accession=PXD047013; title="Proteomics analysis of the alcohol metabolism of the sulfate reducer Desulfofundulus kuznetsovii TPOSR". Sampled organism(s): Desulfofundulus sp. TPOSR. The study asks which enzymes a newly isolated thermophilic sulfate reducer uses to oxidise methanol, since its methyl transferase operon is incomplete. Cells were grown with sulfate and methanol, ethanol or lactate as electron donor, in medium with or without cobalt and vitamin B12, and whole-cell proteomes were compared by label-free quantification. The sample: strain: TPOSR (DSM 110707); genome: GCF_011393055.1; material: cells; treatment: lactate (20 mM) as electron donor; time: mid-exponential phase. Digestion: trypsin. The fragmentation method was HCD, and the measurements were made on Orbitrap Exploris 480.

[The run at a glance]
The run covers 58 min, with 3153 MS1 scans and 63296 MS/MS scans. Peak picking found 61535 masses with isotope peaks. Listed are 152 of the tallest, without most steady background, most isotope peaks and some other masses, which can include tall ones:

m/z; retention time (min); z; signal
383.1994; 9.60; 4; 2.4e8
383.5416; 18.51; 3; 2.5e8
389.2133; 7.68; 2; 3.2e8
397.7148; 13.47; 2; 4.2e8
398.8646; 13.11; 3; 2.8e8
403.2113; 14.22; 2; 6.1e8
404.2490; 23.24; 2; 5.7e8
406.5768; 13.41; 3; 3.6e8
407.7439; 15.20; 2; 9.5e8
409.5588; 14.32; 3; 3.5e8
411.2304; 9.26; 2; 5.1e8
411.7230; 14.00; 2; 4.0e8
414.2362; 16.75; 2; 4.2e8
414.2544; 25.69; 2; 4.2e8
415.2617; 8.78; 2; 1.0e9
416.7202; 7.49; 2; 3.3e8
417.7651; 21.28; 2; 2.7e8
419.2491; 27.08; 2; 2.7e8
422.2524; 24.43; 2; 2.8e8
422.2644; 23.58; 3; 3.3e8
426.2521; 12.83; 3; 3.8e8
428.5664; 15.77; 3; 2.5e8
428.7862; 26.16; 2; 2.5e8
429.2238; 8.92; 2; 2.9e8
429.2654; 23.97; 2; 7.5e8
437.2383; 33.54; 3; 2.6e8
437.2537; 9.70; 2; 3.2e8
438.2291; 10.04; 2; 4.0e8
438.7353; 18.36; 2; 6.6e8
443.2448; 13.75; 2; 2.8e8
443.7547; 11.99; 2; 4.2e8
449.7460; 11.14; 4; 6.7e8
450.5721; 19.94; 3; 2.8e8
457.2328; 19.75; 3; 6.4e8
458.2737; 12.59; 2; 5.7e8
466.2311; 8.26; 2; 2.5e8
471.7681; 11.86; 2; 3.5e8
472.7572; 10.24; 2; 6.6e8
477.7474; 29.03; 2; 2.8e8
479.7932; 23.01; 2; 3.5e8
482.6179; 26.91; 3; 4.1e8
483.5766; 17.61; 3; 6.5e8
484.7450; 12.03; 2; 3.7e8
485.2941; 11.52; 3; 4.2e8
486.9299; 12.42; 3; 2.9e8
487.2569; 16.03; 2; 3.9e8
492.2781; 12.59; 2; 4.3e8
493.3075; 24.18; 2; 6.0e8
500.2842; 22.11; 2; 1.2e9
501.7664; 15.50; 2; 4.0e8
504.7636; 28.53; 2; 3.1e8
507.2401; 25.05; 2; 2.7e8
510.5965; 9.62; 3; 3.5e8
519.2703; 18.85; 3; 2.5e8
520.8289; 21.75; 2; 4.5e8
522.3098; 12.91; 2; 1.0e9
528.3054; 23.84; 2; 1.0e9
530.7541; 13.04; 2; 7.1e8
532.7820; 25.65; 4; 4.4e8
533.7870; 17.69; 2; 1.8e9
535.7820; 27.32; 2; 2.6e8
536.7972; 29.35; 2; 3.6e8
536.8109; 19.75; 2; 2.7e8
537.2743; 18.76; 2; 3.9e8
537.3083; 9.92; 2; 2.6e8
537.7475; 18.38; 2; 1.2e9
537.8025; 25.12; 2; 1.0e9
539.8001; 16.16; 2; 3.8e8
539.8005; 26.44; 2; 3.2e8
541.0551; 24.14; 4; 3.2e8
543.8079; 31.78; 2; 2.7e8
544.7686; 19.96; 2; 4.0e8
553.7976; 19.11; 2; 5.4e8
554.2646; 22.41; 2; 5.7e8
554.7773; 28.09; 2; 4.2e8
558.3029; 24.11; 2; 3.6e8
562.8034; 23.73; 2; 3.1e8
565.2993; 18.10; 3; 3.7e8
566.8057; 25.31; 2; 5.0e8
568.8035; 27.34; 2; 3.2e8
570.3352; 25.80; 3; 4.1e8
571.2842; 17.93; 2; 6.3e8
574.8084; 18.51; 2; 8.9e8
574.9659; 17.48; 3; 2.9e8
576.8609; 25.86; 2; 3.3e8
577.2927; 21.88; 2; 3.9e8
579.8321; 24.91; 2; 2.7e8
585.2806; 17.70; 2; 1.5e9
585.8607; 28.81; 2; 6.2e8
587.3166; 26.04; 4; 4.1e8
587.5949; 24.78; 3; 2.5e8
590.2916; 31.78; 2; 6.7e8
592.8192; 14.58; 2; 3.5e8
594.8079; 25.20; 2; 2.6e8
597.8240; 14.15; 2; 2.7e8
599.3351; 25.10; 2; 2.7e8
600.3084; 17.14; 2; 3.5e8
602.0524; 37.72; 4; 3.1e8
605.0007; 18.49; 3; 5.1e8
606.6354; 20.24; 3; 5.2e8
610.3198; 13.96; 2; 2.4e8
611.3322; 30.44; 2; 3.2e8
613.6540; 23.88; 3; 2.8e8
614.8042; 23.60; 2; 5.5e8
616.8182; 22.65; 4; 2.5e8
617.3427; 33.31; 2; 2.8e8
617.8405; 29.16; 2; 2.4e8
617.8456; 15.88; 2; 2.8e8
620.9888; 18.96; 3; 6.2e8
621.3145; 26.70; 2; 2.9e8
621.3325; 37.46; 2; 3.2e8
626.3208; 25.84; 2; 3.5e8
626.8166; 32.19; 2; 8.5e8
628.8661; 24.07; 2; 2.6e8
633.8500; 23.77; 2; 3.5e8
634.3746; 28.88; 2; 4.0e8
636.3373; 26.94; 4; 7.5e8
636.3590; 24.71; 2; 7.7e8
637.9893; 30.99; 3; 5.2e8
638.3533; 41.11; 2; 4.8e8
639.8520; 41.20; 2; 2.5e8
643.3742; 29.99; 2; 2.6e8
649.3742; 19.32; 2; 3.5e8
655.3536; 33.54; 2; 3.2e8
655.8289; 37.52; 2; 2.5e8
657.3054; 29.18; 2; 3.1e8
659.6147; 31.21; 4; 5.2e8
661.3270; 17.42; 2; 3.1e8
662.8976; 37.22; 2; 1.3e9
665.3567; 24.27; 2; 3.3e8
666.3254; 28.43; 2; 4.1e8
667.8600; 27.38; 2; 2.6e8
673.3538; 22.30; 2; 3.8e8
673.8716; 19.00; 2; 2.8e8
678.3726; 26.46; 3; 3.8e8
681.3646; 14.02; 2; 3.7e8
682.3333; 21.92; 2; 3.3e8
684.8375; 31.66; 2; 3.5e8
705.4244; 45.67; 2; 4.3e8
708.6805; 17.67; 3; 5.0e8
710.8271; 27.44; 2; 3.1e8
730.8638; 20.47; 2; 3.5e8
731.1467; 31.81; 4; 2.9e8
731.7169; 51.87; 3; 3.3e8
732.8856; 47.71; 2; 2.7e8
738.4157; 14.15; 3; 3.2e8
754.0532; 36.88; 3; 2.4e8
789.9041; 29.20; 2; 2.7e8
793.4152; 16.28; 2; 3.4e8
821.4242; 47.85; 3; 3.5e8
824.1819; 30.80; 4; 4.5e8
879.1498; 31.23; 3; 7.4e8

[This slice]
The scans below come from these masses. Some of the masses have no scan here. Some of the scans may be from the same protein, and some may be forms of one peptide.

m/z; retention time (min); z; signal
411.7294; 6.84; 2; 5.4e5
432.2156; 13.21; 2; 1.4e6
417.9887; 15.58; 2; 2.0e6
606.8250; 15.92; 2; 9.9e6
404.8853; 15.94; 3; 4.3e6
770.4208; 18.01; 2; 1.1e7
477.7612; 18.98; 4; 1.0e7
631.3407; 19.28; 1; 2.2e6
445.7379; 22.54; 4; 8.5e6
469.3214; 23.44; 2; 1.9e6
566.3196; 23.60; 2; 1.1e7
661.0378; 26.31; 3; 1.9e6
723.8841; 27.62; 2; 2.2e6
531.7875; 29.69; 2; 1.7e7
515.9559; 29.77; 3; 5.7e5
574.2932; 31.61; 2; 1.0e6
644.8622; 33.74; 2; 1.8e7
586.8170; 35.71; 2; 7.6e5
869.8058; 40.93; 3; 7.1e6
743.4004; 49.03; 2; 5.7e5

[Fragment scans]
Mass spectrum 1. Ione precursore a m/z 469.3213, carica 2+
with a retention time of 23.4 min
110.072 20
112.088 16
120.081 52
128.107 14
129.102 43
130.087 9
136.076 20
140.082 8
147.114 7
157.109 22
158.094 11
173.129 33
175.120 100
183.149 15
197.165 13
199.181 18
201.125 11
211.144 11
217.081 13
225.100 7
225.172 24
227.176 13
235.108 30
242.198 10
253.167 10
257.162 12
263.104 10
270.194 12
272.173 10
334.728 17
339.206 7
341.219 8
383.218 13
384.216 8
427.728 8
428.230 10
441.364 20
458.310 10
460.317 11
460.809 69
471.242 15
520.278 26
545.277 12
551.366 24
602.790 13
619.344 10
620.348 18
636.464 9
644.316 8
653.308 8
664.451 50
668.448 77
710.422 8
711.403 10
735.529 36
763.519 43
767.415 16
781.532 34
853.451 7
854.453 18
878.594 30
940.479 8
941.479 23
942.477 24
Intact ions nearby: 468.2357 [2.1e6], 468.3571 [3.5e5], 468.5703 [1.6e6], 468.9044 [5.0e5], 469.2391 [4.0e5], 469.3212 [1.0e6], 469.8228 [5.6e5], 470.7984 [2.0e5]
Peptide call: RLPLALVR (confidence 99%)
Protein: Acetylornithine aminotransferase (argD, A0A1M6J1T1, Desulfofundulus thermosubterraneus)
Matched peaks: 112.088 = imm(R-NH3), 157.109 = y1-H2O, 158.094 = y1-NH3, 175.120 = y1, 242.198 = a2, 253.167 = b2-NH3, 257.162 = y2-NH3, 270.194 = b2, 334.728 = y6^2, 458.310 = y4, 460.317 = prec-H2O^2, 460.809 = prec-NH3^2, 551.366 = b5, 664.451 = b6, 668.448 = y6, 735.529 = a7, 763.519 = b7, 781.532 = y7

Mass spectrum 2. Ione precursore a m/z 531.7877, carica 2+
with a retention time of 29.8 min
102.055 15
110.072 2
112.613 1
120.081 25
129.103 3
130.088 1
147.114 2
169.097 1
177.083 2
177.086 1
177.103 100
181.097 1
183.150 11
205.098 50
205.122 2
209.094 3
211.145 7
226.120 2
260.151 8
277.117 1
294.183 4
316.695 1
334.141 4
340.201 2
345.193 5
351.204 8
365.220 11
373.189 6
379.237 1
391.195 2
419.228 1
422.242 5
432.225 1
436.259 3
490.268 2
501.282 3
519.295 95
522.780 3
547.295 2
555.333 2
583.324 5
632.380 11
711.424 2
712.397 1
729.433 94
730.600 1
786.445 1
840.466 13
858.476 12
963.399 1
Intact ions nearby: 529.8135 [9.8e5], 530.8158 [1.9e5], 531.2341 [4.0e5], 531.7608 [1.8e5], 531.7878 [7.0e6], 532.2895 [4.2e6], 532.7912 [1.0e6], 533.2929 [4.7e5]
Peptide call: GFEPLPAGFK (confidence 99%)
Protein: Acetylornithine aminotransferase (argD, A0A1M6J1T1, Desulfofundulus thermosubterraneus)
Matched peaks: 102.055 = imm(E), 120.081 = imm(F), 129.103 = y1-H2O, 130.088 = y1-NH3, 147.114 = y1, 169.097 = int PA, 177.103 = a2, 183.150 = int PL-CO, 205.098 = b2, 211.145 = int PL, 226.120 = int PAG, 260.151 = y5^2, 294.183 = y2, 316.695 = y6^2, 334.141 = b3, 351.204 = y3, 365.220 = y7^2, 373.189 = int PAGF, 379.237 = int PLPA, 422.242 = y4, 436.259 = int PLPAG, 519.295 = y5, 522.780 = prec-H2O^2, 583.324 = int PLPAGF, 632.380 = y6, 729.433 = y7, 840.466 = y8-H2O, 858.476 = y8

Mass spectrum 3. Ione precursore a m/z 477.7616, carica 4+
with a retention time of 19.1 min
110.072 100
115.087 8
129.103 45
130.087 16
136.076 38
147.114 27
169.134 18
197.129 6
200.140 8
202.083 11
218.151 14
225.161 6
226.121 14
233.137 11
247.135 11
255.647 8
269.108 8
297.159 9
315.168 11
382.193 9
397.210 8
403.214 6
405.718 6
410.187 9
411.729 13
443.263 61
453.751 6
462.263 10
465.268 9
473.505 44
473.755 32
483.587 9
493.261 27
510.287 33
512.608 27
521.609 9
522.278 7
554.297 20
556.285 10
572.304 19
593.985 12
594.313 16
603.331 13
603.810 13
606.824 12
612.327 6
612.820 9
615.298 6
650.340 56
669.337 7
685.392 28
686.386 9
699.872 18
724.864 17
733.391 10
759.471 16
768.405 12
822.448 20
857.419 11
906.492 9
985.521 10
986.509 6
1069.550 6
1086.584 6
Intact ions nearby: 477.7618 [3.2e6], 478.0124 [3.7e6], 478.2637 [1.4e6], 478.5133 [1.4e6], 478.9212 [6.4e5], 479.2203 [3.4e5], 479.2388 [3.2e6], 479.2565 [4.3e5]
Peptide call: KLMHVSNLYHIEPQAK (confidence 99%)
Protein: Acetylornithine aminotransferase (argD, A0A1M6J1T1, Desulfofundulus thermosubterraneus)
Matched peaks: 110.072 = imm(H), 129.103 = y1-H2O, 130.087 = y1-NH3, 136.076 = imm(Y), 147.114 = y1, 200.140 = y2-H2O, 202.083 = int SN, 218.151 = y2, 225.161 = b2-NH3, 226.121 = int PQ, 247.135 = b4-NH3^2, 255.647 = b4^2, 269.108 = int MH, 297.159 = int PQA, 315.168 = int SNL, 382.193 = int LMH, 397.210 = b7-NH3^2, 403.214 = y7-NH3^2, 405.718 = b7^2, 411.729 = y7^2, 443.263 = y4, 453.751 = b8-NH3^2, 462.263 = b8^2, 473.505 = prec-NH3^4, 473.755 = prec-NH3^4 isotope, 493.261 = y8^2, 510.287 = b4, 512.608 = y13^3, 521.609 = b13^3, 554.297 = y5-H2O, 556.285 = y14^3, 572.304 = y5, 593.985 = y15^3, 603.810 = b10-NH3^2, 606.824 = y10^2, 612.327 = b10^2, 650.340 = y11^2, 685.392 = y6, 699.872 = y12^2, 733.391 = b12^2, 768.405 = y13^2, 822.448 = y7, 906.492 = b8-NH3, 985.521 = y8, 1069.550 = b9-NH3, 1086.584 = b9

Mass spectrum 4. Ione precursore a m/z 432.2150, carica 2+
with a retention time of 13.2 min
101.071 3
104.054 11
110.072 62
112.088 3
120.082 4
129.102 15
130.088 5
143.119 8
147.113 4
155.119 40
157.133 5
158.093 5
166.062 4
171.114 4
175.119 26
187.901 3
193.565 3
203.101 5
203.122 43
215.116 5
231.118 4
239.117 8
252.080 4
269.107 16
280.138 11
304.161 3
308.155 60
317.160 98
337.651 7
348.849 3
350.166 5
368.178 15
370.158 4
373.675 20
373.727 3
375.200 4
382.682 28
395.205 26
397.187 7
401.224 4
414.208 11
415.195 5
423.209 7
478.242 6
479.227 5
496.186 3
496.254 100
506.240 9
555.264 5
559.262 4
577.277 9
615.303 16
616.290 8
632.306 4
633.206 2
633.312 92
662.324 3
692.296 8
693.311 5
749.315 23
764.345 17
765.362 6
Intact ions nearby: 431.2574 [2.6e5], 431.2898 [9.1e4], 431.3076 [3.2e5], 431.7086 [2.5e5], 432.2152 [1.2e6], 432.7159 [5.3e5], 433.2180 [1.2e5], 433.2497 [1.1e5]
Peptide call: VMHTYGR (confidence 98%)
Protein: a variant or close relative of Acetylornithine aminotransferase (argD, A0A1M6J1T1, Desulfofundulus thermosubterraneus)
Matched peaks: 104.054 = imm(M), 110.072 = imm(H), 112.088 = imm(R-NH3), 158.093 = y1-NH3, 175.119 = y1, 203.122 = a2, 215.116 = y2-NH3, 231.118 = b2, 239.117 = int HT, 269.107 = int MH, 308.155 = y5-H2O^2, 317.160 = y5^2, 350.166 = b3-H2O, 368.178 = b3, 370.158 = int MHT, 373.675 = y6-H2O^2, 382.682 = y6^2, 395.205 = y3, 423.209 = prec-H2O^2, 478.242 = y4-H2O, 479.227 = y4-NH3, 496.254 = y4, 615.303 = y5-H2O, 616.290 = y5-NH3, 633.312 = y5, 764.345 = y6

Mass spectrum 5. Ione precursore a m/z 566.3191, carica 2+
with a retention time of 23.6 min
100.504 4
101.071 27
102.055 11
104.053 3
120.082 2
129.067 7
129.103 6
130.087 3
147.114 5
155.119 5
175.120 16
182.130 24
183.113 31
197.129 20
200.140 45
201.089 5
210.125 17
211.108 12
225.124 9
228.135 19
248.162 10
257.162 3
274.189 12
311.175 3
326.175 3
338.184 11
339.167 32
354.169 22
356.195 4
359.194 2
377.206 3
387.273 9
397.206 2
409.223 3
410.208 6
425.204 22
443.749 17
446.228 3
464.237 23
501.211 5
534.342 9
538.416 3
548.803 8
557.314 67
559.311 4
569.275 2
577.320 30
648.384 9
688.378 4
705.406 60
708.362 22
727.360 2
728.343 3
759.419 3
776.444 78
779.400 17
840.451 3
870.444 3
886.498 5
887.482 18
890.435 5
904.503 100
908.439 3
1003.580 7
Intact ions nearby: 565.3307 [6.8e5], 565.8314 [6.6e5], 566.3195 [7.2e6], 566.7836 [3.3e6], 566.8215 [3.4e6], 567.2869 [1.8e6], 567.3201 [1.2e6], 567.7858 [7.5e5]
Peptide call: no confident match

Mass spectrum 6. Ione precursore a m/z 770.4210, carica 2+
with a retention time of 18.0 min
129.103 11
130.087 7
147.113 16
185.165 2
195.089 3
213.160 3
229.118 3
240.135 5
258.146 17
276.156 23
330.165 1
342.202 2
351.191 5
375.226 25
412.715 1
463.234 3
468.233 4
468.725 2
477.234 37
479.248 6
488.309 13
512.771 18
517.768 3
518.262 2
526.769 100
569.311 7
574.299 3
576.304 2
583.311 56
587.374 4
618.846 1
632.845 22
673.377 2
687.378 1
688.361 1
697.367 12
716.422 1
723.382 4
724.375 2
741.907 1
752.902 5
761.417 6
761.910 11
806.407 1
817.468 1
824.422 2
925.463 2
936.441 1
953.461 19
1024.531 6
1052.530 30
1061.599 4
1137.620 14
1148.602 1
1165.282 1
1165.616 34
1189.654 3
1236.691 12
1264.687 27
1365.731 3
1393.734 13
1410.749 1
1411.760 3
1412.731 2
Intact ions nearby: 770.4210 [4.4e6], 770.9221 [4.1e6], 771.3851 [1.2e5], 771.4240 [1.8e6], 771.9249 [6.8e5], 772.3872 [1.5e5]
Peptide call: GHRQPFTEVIVEK (confidence 99%)
Protein: Large ribosomal subunit protein bL21 (rplU, A0A1M6FIA6, Desulfofundulus thermosubterraneus)
Matched peaks: 129.103 = y1-H2O, 130.087 = y1-NH3, 147.113 = y1, 185.165 = int VI-CO, 195.089 = b2, 213.160 = int VI, 229.118 = int EV, 258.146 = y2-H2O, 276.156 = y2, 330.165 = int TEV, 342.202 = int EVI, 351.191 = b3, 375.226 = y3, 412.715 = b7^2, 468.233 = b8-H2O^2, 468.725 = b8-NH3^2, 477.234 = b8^2, 479.248 = b4, 488.309 = y4, 517.768 = b9-H2O^2, 526.769 = b9^2, 576.304 = b5, 583.311 = b10^2, 587.374 = y5, 632.845 = b11^2, 673.377 = y11^2, 687.378 = int PFTEVI, 688.361 = b12-H2O^2, 697.367 = b12^2, 716.422 = y6, 741.907 = y12^2, 761.417 = prec-H2O^2, 761.910 = prec-NH3^2, 806.407 = b7-H2O, 817.468 = y7, 824.422 = b7, 925.463 = a8, 936.441 = b8-NH3, 953.461 = b8, 1024.531 = a9, 1052.530 = b9, 1061.599 = y9, 1137.620 = a10, 1165.616 = b10, 1189.654 = y10, 1236.691 = a11, 1264.687 = b11, 1365.731 = a12, 1393.734 = b12

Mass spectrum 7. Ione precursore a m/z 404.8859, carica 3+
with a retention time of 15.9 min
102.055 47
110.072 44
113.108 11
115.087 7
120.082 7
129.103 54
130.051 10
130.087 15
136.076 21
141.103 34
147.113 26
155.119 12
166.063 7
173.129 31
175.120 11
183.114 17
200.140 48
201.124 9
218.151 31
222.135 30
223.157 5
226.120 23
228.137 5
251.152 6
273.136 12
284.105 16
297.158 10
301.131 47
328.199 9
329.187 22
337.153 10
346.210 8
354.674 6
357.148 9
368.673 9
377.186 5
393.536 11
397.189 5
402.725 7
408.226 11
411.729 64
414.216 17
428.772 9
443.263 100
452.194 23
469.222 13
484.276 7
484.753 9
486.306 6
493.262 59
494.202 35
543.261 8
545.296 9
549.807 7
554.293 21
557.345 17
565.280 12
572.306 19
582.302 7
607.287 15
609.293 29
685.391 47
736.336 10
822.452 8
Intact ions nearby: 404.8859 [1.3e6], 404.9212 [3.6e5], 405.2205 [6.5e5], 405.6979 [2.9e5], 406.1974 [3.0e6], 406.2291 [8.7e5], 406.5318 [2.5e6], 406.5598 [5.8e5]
Relative to scan 3, this peptide measures about 695.38 Da lighter. Recurring here: scan 3's y1, y2, y4, y5, y6, y7, y7^2 and y8^2.
Peptide call: NLYHIEPQAK (confidence 99%)
Protein: Acetylornithine aminotransferase (argD, A0A1M6J1T1, Desulfofundulus thermosubterraneus)
Matched peaks: 102.055 = imm(E), 110.072 = imm(H), 129.103 = y1-H2O, 130.087 = y1-NH3, 136.076 = imm(Y), 147.113 = y1, 200.140 = a2, 201.124 = y2-NH3, 218.151 = y2, 222.135 = y4^2, 223.157 = int HI-CO, 226.120 = int PQ, 228.137 = b2, 251.152 = int HI, 273.136 = int YH-CO, 297.158 = int PQA, 301.131 = int YH, 328.199 = y3-H2O, 329.187 = y3-NH3, 346.210 = y3, 377.186 = b6-NH3^2, 402.725 = y7-H2O^2, 411.729 = y7^2, 414.216 = int LYH, 443.263 = y4, 484.753 = y8-NH3^2, 493.262 = y8^2, 543.261 = int YHIE, 549.807 = y9^2, 554.293 = y5-H2O, 572.306 = y5, 685.391 = y6, 822.452 = y7

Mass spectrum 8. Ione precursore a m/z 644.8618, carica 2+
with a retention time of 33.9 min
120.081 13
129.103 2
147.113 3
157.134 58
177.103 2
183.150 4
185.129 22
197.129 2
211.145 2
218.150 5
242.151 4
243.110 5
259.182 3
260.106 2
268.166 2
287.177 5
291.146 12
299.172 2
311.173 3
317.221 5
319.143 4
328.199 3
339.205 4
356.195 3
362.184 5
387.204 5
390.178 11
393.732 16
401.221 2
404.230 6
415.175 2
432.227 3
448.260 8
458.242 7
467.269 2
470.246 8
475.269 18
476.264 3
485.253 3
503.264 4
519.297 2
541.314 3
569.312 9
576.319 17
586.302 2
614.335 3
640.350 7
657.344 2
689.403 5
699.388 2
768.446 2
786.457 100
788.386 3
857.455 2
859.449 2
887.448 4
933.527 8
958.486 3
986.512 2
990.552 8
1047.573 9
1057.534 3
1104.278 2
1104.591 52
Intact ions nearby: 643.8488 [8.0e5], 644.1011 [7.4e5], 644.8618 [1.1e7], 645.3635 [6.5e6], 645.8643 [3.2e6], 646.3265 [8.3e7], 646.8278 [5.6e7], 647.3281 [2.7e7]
Peptide call: ALGGGFPIGAMVAK (confidence 99%)
Protein: Acetylornithine aminotransferase (argD, A0A1M6J1T1, Desulfofundulus thermosubterraneus)
Matched peaks: 120.081 = imm(F), 129.103 = y1-H2O, 147.113 = y1, 157.134 = a2, 183.150 = int PI-CO, 185.129 = b2, 211.145 = int PI, 218.150 = y2, 242.151 = b3, 260.106 = int GAM, 268.166 = int PIG, 299.172 = b4, 317.221 = y3, 319.143 = int GGGF, 328.199 = a5, 339.205 = int PIGA, 356.195 = b5, 393.732 = y8^2, 448.260 = y4, 467.269 = y9^2, 470.246 = int PIGAM, 475.269 = a6, 485.253 = b6-H2O, 503.264 = b6, 519.297 = y5, 569.312 = int PIGAMV, 576.319 = y6, 689.403 = y7, 786.457 = y8, 933.527 = y9, 990.552 = y10, 1047.573 = y11, 1104.591 = y12

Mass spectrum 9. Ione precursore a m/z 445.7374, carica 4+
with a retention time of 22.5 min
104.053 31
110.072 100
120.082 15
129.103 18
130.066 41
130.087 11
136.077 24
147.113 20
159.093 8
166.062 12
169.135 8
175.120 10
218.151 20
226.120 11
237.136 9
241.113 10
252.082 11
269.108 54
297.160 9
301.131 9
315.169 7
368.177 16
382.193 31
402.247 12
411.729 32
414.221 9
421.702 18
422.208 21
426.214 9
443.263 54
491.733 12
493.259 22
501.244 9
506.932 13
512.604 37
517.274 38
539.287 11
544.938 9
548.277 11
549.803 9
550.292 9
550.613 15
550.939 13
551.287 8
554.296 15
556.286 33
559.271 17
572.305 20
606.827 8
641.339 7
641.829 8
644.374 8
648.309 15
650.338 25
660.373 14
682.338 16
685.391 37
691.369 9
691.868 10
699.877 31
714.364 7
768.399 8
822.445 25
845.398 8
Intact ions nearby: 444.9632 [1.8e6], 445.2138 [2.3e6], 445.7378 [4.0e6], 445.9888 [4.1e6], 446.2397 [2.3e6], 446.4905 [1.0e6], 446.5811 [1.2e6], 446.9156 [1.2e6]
Compared with scan 3, the neutral mass is about 128.10 Da lighter. Recurring here: that scan's y7^2, y8^2, y10^2, y11^2, y12^2, y13^2, y13^3 and y14^3. Moved by the same mass, divided by the ion's charge: that scan's b4 to 382.193 (b3 here), b10^2 to 548.277 (b9^2 here).
Peptide call: LMHVSNLYHIEPQAK (confidence 99%)
Protein: Acetylornithine aminotransferase (argD, A0A1M6J1T1, Desulfofundulus thermosubterraneus)
Matched peaks: 104.053 = imm(M), 110.072 = imm(H), 129.103 = y1-H2O, 130.087 = y1-NH3, 136.077 = imm(Y), 147.113 = y1, 218.151 = y2, 226.120 = int PQ, 237.136 = int HV, 241.113 = int MH-CO, 269.108 = int MH, 301.131 = int YH, 315.169 = int SNL, 368.177 = int MHV, 382.193 = b3, 411.729 = y7^2, 443.263 = y4, 493.259 = y8^2, 512.604 = y13^3, 548.277 = b9^2, 549.803 = y9^2, 554.296 = y5-H2O, 556.286 = y14^3, 572.305 = y5, 606.827 = y10^2, 641.339 = y11-H2O^2, 641.829 = y11-NH3^2, 650.338 = y11^2, 682.338 = b6, 685.391 = y6, 691.369 = y12-NH3^2, 691.868 = y12-NH3^2 isotope, 699.877 = y12^2, 768.399 = y13^2, 822.445 = y7

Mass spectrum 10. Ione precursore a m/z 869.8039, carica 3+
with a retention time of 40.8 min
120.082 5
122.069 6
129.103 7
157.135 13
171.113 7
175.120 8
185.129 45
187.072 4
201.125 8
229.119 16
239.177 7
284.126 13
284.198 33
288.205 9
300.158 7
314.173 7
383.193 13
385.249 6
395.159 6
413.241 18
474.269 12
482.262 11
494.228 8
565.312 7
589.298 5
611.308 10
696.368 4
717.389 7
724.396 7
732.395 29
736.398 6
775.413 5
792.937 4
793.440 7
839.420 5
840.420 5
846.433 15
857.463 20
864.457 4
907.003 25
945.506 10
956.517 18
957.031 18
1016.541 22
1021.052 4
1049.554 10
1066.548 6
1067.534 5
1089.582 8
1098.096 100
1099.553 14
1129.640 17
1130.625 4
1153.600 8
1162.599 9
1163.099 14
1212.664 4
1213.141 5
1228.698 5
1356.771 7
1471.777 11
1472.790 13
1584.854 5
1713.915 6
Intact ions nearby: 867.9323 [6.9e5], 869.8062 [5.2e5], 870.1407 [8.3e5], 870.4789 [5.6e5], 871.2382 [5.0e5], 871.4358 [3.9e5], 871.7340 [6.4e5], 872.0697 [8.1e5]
Peptide call: LAVEPGEVVEIDQVLAVEKDGELR (confidence 99%)
Protein: Large ribosomal subunit protein bL21 (rplU, A0A1M6FIA6, Desulfofundulus thermosubterraneus)
Matched peaks: 157.135 = a2, 171.113 = int AV, 175.120 = y1, 185.129 = b2, 187.072 = int GE, 201.125 = int VE-CO, 229.119 = int VE, 284.126 = int EPG, 284.198 = b3, 288.205 = y2, 300.158 = int AVE, 383.193 = int VEPG, 385.249 = a4, 413.241 = b4, 474.269 = y4, 482.262 = int PGEVV, 565.312 = y10^2, 589.298 = y5, 611.308 = int PGEVVE, 696.368 = b7, 717.389 = y6, 736.398 = y13^2, 775.413 = y21^3, 792.937 = y14^2, 793.440 = y14^2 isotope, 846.433 = y7, 857.463 = y15^2, 907.003 = y16^2, 945.506 = y8, 956.517 = y17^2, 1016.541 = y9, 1021.052 = y18^2, 1049.554 = y19^2, 1089.582 = y20-NH3^2, 1098.096 = y20^2, 1129.640 = y10, 1153.600 = y21-H2O^2, 1162.599 = y21^2, 1163.099 = y21^2 isotope, 1228.698 = y11, 1356.771 = y12, 1471.777 = y13, 1472.790 = y13 isotope, 1584.854 = y14, 1713.915 = y15

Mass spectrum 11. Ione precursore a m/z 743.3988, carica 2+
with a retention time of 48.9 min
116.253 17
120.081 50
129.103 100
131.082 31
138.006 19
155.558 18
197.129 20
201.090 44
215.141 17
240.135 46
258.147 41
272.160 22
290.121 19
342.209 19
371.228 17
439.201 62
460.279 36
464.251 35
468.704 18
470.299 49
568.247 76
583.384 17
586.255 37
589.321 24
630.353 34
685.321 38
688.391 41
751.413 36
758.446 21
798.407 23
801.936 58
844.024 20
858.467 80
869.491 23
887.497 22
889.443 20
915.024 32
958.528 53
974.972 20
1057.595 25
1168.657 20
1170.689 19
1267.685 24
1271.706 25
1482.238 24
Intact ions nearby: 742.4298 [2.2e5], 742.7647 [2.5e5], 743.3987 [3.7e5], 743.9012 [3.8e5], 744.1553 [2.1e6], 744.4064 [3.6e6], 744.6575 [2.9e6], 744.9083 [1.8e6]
Peptide call: (pyro)-QPFTEVIVEKIEA (confidence 99%)
Protein: Large ribosomal subunit protein bL21 (rplU, A0A1M6FIA6, Desulfofundulus thermosubterraneus)
Matched peaks: 120.081 = imm(F), 201.090 = y2-H2O, 371.228 = int EKI, 439.201 = b4-H2O, 460.279 = y4, 470.299 = int IVEK, 568.247 = b5-H2O, 586.255 = b5, 589.321 = y5, 630.353 = y11-H2O^2, 685.321 = b6, 688.391 = y6, 798.407 = b7
Probably co-isolated: SALQNAASIAAM(ox)ILTTETLVAEKPEKEK, 4+, precursor 744.16. Ions: 272.160 = b3, 758.446 = y6, 958.528 = y8, 1057.595 = y9

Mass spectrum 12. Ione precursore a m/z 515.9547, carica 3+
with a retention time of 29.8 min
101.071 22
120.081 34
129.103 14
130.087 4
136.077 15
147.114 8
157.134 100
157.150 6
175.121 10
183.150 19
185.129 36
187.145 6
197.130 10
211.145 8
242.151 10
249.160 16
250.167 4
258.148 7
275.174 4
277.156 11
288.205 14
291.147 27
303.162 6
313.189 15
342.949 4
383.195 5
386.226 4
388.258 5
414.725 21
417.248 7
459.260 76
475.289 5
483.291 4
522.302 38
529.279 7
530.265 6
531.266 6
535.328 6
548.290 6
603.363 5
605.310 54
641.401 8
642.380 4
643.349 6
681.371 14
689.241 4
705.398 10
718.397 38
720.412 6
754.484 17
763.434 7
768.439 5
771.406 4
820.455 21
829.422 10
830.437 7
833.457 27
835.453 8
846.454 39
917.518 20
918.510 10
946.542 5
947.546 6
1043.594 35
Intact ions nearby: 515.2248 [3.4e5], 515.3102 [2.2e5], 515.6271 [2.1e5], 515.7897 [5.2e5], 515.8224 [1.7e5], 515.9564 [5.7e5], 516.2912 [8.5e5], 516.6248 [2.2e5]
Against scan 8, this peptide measures about 257.13 Da heavier. Shared peaks include scan 8's b2, b3 and y1. Moved by the same mass: scan 8's y2 to 475.289 (y4 here), y4 to 705.398 (y6 here), y6 to 833.457 (y8 here), y7 to 946.542 (y9 here), y8 to 1043.594 (y10 here).
Peptide call: ALGGGFPIGAMVAKEK (confidence 99%)
Protein: Acetylornithine aminotransferase (argD, A0A1M6J1T1, Desulfofundulus thermosubterraneus)
Matched peaks: 120.081 = imm(F), 129.103 = y1-H2O, 130.087 = y1-NH3, 147.114 = y1, 157.134 = a2, 185.129 = b2, 242.151 = b3, 258.148 = y2-H2O, 475.289 = y4, 522.302 = y10^2, 681.371 = y14^2, 705.398 = y6, 833.457 = y8, 946.542 = y9, 947.546 = y9 isotope, 1043.594 = y10
Probably co-isolated: AIQLGMELR, 2+, precursor 515.79. Ions: 175.121 = y1, 288.205 = y2, 313.189 = b3, 417.248 = y3, 483.291 = b5, 548.290 = y4, 605.310 = y5, 718.397 = y6, 846.454 = y7

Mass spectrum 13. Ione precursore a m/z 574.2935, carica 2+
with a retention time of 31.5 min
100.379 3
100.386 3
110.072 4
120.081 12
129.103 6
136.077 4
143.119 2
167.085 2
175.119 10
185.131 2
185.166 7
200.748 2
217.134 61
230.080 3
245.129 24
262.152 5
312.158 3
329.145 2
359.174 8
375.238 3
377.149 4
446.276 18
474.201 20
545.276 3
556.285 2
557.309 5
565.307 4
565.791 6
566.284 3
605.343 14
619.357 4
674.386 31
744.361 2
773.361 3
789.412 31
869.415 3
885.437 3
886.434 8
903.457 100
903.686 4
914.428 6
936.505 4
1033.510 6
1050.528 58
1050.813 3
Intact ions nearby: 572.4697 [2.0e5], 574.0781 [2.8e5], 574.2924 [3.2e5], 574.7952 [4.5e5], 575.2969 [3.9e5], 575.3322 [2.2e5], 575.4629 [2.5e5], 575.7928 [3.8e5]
Peptide call: PFNDVEALSR (confidence 99%)
Protein: Acetylornithine aminotransferase (argD, A0A1M6J1T1, Desulfofundulus thermosubterraneus)
Matched peaks: 120.081 = imm(F), 175.119 = y1, 185.131 = int AL, 217.134 = a2, 230.080 = int ND, 245.129 = b2, 262.152 = y2, 329.145 = int NDV, 359.174 = b3, 375.238 = y3, 377.149 = int FND, 446.276 = y4, 474.201 = b4, 557.309 = y5-H2O, 674.386 = y6, 789.412 = y7, 869.415 = b8-NH3, 886.434 = b8, 903.457 = y8, 1050.528 = y9

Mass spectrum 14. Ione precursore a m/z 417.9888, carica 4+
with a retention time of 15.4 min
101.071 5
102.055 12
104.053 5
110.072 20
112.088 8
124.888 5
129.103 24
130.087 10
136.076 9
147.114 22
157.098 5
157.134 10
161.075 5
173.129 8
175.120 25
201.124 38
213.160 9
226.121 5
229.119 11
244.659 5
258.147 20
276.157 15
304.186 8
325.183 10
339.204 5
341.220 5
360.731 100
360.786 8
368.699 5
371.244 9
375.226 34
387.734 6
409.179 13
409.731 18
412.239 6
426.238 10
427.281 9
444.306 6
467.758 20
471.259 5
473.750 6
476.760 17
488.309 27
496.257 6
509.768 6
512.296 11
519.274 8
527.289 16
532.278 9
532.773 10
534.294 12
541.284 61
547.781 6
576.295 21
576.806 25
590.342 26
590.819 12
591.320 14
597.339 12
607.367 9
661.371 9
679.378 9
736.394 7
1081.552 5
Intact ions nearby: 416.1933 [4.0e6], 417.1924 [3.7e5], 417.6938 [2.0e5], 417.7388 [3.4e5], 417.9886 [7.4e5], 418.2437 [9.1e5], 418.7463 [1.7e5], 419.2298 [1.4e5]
Peptide call: KGHRQPFTEVIVEK selected as M+1 (confidence 99%)
Protein: Large ribosomal subunit protein bL21 (rplU, A0A1M6FIA6, Desulfofundulus thermosubterraneus)
Matched peaks: 101.071 = imm(Q), 102.055 = imm(E), 110.072 = imm(H), 112.088 = imm(R-NH3), 129.103 = y1-H2O, 130.087 = y1-NH3, 147.114 = y1, 244.659 = y4^2, 258.147 = y2-H2O, 276.157 = y2, 375.226 = y3, 426.238 = b7^2, 467.758 = b8-H2O^2, 476.760 = b8^2, 488.309 = y4, 532.278 = b9-H2O^2, 532.773 = b9-NH3^2, 541.284 = b9^2, 590.819 = b10^2, 591.320 = b10^2 isotope, 1081.552 = b9

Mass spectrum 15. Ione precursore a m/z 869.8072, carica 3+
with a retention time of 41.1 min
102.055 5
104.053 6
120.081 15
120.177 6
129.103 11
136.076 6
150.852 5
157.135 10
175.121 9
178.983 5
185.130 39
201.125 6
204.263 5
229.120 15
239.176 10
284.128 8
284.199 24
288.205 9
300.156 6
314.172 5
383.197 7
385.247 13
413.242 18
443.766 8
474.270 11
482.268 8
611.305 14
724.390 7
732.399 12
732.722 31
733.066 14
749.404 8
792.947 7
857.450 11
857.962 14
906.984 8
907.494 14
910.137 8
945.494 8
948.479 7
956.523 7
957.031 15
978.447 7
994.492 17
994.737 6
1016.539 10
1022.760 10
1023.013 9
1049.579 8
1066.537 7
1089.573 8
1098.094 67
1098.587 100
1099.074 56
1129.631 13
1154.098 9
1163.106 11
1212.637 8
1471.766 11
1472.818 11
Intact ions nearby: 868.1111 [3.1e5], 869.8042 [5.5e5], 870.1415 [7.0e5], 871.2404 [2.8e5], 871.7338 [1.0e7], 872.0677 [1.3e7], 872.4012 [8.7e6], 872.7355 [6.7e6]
The same precursor as scan 10 and at about the same time. The peaks in common include scan 10's y9, y10, y13, y14^2, y15^2, y16^2, y17^2 and y20^2.
Peptide call: LAVEPGEVVEIDQVLAVEKDGELR (confidence 99%)
Protein: Large ribosomal subunit protein bL21 (rplU, A0A1M6FIA6, Desulfofundulus thermosubterraneus)
Matched peaks: 102.055 = imm(E), 157.135 = a2, 175.121 = y1, 185.130 = b2, 229.120 = y4-NH3^2, 284.128 = int EPG, 284.199 = b3, 288.205 = y2, 300.156 = int AVE, 383.197 = int VEPG, 385.247 = a4, 413.242 = b4, 474.270 = y4, 611.305 = int PGEVVE, 792.947 = y14^2, 857.450 = y15^2, 906.984 = y16^2, 945.494 = y8, 956.523 = y17^2, 957.031 = y17^2 isotope, 1016.539 = y9, 1049.579 = y19^2, 1089.573 = y20-NH3^2, 1098.094 = y20^2, 1098.587 = y20^2 isotope, 1129.631 = y10, 1154.098 = y21-NH3^2, 1471.766 = y13

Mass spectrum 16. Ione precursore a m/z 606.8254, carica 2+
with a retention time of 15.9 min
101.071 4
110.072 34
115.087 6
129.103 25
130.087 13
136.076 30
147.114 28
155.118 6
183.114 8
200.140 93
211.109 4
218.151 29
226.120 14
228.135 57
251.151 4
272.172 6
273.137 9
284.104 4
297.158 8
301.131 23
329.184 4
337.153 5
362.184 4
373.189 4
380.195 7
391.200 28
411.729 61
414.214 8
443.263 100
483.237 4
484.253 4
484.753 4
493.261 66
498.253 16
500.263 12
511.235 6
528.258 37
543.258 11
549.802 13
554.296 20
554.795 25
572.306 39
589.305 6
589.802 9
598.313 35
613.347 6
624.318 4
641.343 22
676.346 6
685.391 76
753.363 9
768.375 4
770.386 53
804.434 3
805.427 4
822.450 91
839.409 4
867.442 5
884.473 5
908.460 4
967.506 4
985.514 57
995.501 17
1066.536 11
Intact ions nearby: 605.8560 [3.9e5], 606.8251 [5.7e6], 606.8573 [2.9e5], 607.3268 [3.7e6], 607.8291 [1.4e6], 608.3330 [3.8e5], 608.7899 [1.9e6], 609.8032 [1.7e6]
The same neutral mass as scan 7, at another charge and at about the same time. Recurring here: scan 7's y2, y4, y5, y6, y7, y7^2, y8^2 and y9^2.
Peptide call: NLYHIEPQAK (confidence 99%)
Protein: Acetylornithine aminotransferase (argD, A0A1M6J1T1, Desulfofundulus thermosubterraneus)
Matched peaks: 101.071 = imm(Q), 110.072 = imm(H), 129.103 = y1-H2O, 130.087 = y1-NH3, 136.076 = imm(Y), 147.114 = y1, 200.140 = a2, 211.109 = b2-NH3, 218.151 = y2, 226.120 = int PQ, 228.135 = b2, 251.151 = int HI, 273.137 = int YH-CO, 297.158 = int PQA, 301.131 = int YH, 329.184 = y3-NH3, 362.184 = int HIE-H2O, 373.189 = b3-H2O, 380.195 = int HIE, 391.200 = b3, 411.729 = y7^2, 414.214 = int LYH, 443.263 = y4, 484.253 = y8-H2O^2, 484.753 = y8-NH3^2, 493.261 = y8^2, 498.253 = b8^2, 500.263 = a4, 511.235 = b4-NH3, 528.258 = b4, 543.258 = int YHIE, 549.802 = y9^2, 554.296 = y5-H2O, 572.306 = y5, 598.313 = prec-NH3^2, 613.347 = a5, 624.318 = b5-NH3, 641.343 = b5, 685.391 = y6, 753.363 = b6-NH3, 770.386 = b6, 804.434 = y7-H2O, 805.427 = y7-NH3, 822.450 = y7, 867.442 = b7, 967.506 = y8-H2O, 985.514 = y8, 995.501 = b8, 1066.536 = b9

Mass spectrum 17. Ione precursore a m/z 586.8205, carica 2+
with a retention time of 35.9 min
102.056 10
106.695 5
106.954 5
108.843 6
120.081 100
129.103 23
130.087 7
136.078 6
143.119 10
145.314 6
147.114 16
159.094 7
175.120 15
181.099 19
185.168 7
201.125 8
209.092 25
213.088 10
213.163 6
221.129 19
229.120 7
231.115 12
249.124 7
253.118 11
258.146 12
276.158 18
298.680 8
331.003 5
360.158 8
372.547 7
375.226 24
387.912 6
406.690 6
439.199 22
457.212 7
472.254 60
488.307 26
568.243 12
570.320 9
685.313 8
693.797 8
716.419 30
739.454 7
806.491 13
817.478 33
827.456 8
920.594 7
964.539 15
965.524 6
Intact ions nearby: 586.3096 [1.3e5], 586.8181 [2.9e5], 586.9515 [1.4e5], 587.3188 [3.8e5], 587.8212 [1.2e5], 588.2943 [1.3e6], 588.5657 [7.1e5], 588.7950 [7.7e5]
Against scan 11, this peptide measures about 313.16 Da lighter. Shared peaks include that scan's b6. Shifted by that mass: scan 11's y5 to 276.158 (y2 here), y6 to 375.226 (y3 here).
Peptide call: (pyro)-QPFTEVIVEK (confidence 90%)
Protein: Large ribosomal subunit protein bL21 (rplU, A0A1M6FIA6, Desulfofundulus thermosubterraneus)
Matched peaks: 102.056 = imm(E), 120.081 = imm(F), 129.103 = y1-H2O, 130.087 = y1-NH3, 147.114 = y1, 181.099 = a2, 201.125 = int EV-CO, 209.092 = b2, 213.163 = int VI, 221.129 = int FT-CO, 229.120 = int EV, 231.115 = int FT-H2O, 249.124 = int FT, 258.146 = y2-H2O, 276.158 = y2, 375.226 = y3, 439.199 = b4-H2O, 457.212 = b4, 488.307 = y4, 568.243 = b5-H2O, 685.313 = b6, 716.419 = y6, 817.478 = y7, 964.539 = y8

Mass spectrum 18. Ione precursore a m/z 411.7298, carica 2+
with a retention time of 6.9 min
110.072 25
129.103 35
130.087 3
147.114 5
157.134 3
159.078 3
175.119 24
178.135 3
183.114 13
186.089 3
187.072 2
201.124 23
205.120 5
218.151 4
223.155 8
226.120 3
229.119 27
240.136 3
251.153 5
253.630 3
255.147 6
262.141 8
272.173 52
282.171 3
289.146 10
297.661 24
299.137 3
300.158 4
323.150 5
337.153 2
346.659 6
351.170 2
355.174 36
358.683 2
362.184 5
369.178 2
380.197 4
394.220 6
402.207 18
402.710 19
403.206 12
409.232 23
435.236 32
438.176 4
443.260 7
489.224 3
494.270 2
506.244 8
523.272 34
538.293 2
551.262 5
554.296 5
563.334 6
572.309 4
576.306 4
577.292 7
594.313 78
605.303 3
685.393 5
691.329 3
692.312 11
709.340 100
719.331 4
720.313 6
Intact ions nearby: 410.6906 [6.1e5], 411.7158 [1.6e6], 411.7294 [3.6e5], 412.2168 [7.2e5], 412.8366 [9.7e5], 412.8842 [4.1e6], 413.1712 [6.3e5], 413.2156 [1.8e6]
Relative to scan 7, this peptide measures about 390.19 Da lighter. The peaks in common include that scan's y1, y2, y4, y5 and y6.
Peptide call: HIEPQAK (confidence 70%)
Protein: Acetylornithine aminotransferase (argD, A0A1M6J1T1, Desulfofundulus thermosubterraneus), if the peptide is right
Matched peaks: 110.072 = imm(H), 129.103 = y1-H2O, 130.087 = y1-NH3, 147.114 = y1, 201.124 = y2-NH3, 218.151 = y2, 223.155 = a2, 251.153 = b2, 362.184 = b3-H2O, 380.197 = b3, 443.260 = y4, 554.296 = y5-H2O, 572.309 = y5, 605.303 = b5, 685.393 = y6

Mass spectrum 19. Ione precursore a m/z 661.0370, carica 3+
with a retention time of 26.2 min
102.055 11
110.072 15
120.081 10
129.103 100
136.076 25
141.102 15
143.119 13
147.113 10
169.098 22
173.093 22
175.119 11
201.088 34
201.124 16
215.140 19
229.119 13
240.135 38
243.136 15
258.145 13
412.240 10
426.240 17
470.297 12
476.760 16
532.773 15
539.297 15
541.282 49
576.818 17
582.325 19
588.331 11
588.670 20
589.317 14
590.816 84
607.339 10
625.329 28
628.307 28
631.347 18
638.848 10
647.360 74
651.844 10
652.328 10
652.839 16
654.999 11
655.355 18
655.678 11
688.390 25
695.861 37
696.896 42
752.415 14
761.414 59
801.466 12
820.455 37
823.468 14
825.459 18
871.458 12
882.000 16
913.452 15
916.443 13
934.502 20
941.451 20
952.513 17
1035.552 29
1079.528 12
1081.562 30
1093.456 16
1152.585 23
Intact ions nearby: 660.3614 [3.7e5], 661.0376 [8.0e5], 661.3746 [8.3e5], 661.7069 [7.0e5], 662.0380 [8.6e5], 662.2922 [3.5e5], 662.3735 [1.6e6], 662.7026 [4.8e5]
Compared with scan 11, the neutral mass is about 495.31 Da heavier. Recurring here: scan 11's y5 and y6. Shifted by that mass: scan 11's b5 to 1081.562 (b9 here).
Peptide call: KGHRQPFTEVIVEKIEA (confidence 99%)
Protein: Large ribosomal subunit protein bL21 (rplU, A0A1M6FIA6, Desulfofundulus thermosubterraneus)
Matched peaks: 102.055 = imm(E), 110.072 = imm(H), 120.081 = imm(F), 169.098 = b2-NH3, 201.088 = y2-H2O, 201.124 = int EV-CO, 215.140 = int IE-CO, 229.119 = int EV, 240.135 = int EK-H2O, 243.136 = int IE, 258.145 = int EK, 426.240 = b7^2, 470.297 = int IVEK, 476.760 = b8^2, 532.773 = b9-NH3^2, 541.282 = b9^2, 589.317 = y5, 590.816 = b10^2, 607.339 = b5, 638.848 = b11-NH3^2, 647.360 = b11^2, 655.355 = prec-NH3^3, 688.390 = y6, 696.896 = b12^2, 752.415 = b13-H2O^2, 761.414 = b13^2, 801.466 = y7, 825.459 = b14^2, 882.000 = b15^2, 934.502 = b8-H2O, 952.513 = b8, 1081.562 = b9

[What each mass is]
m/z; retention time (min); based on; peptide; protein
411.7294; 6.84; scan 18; HIEPQAK (uncertain); argD, if the peptide is right
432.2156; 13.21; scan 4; VMHTYGR; a variant or close relative of argD
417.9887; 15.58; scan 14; KGHRQPFTEVIVEK selected as M+1; rplU
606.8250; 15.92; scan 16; NLYHIEPQAK; argD
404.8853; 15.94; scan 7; NLYHIEPQAK; argD
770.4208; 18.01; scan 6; GHRQPFTEVIVEK; rplU
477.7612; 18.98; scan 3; KLMHVSNLYHIEPQAK; argD
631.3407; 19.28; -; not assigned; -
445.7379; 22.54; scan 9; LMHVSNLYHIEPQAK; argD
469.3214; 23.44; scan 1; RLPLALVR; argD
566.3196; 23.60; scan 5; not assigned; -
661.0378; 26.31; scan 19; KGHRQPFTEVIVEKIEA; rplU
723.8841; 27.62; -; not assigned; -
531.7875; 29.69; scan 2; GFEPLPAGFK; argD
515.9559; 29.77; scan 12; ALGGGFPIGAMVAKEK; argD
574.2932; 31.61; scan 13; PFNDVEALSR; argD
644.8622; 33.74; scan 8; ALGGGFPIGAMVAK; argD
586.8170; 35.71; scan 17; (pyro)-QPFTEVIVEK; rplU
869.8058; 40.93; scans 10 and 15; LAVEPGEVVEIDQVLAVEKDGELR; rplU
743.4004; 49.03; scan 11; (pyro)-QPFTEVIVEKIEA; rplU

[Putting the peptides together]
- Scans 1, 2, 3, 4, 7, 8, 9, 12, 13 and 16: 9 peptides of Acetylornithine aminotransferase (argD, A0A1M6J1T1, Desulfofundulus thermosubterraneus) or of its close relatives. Scan 18 may belong here too.
- Scans 6, 10, 11, 14, 15, 17 and 19: 6 peptides of Large ribosomal subunit protein bL21 (rplU, A0A1M6FIA6, Desulfofundulus thermosubterraneus). These scans cover residues 25-48 and 87-103 of its 103 residues.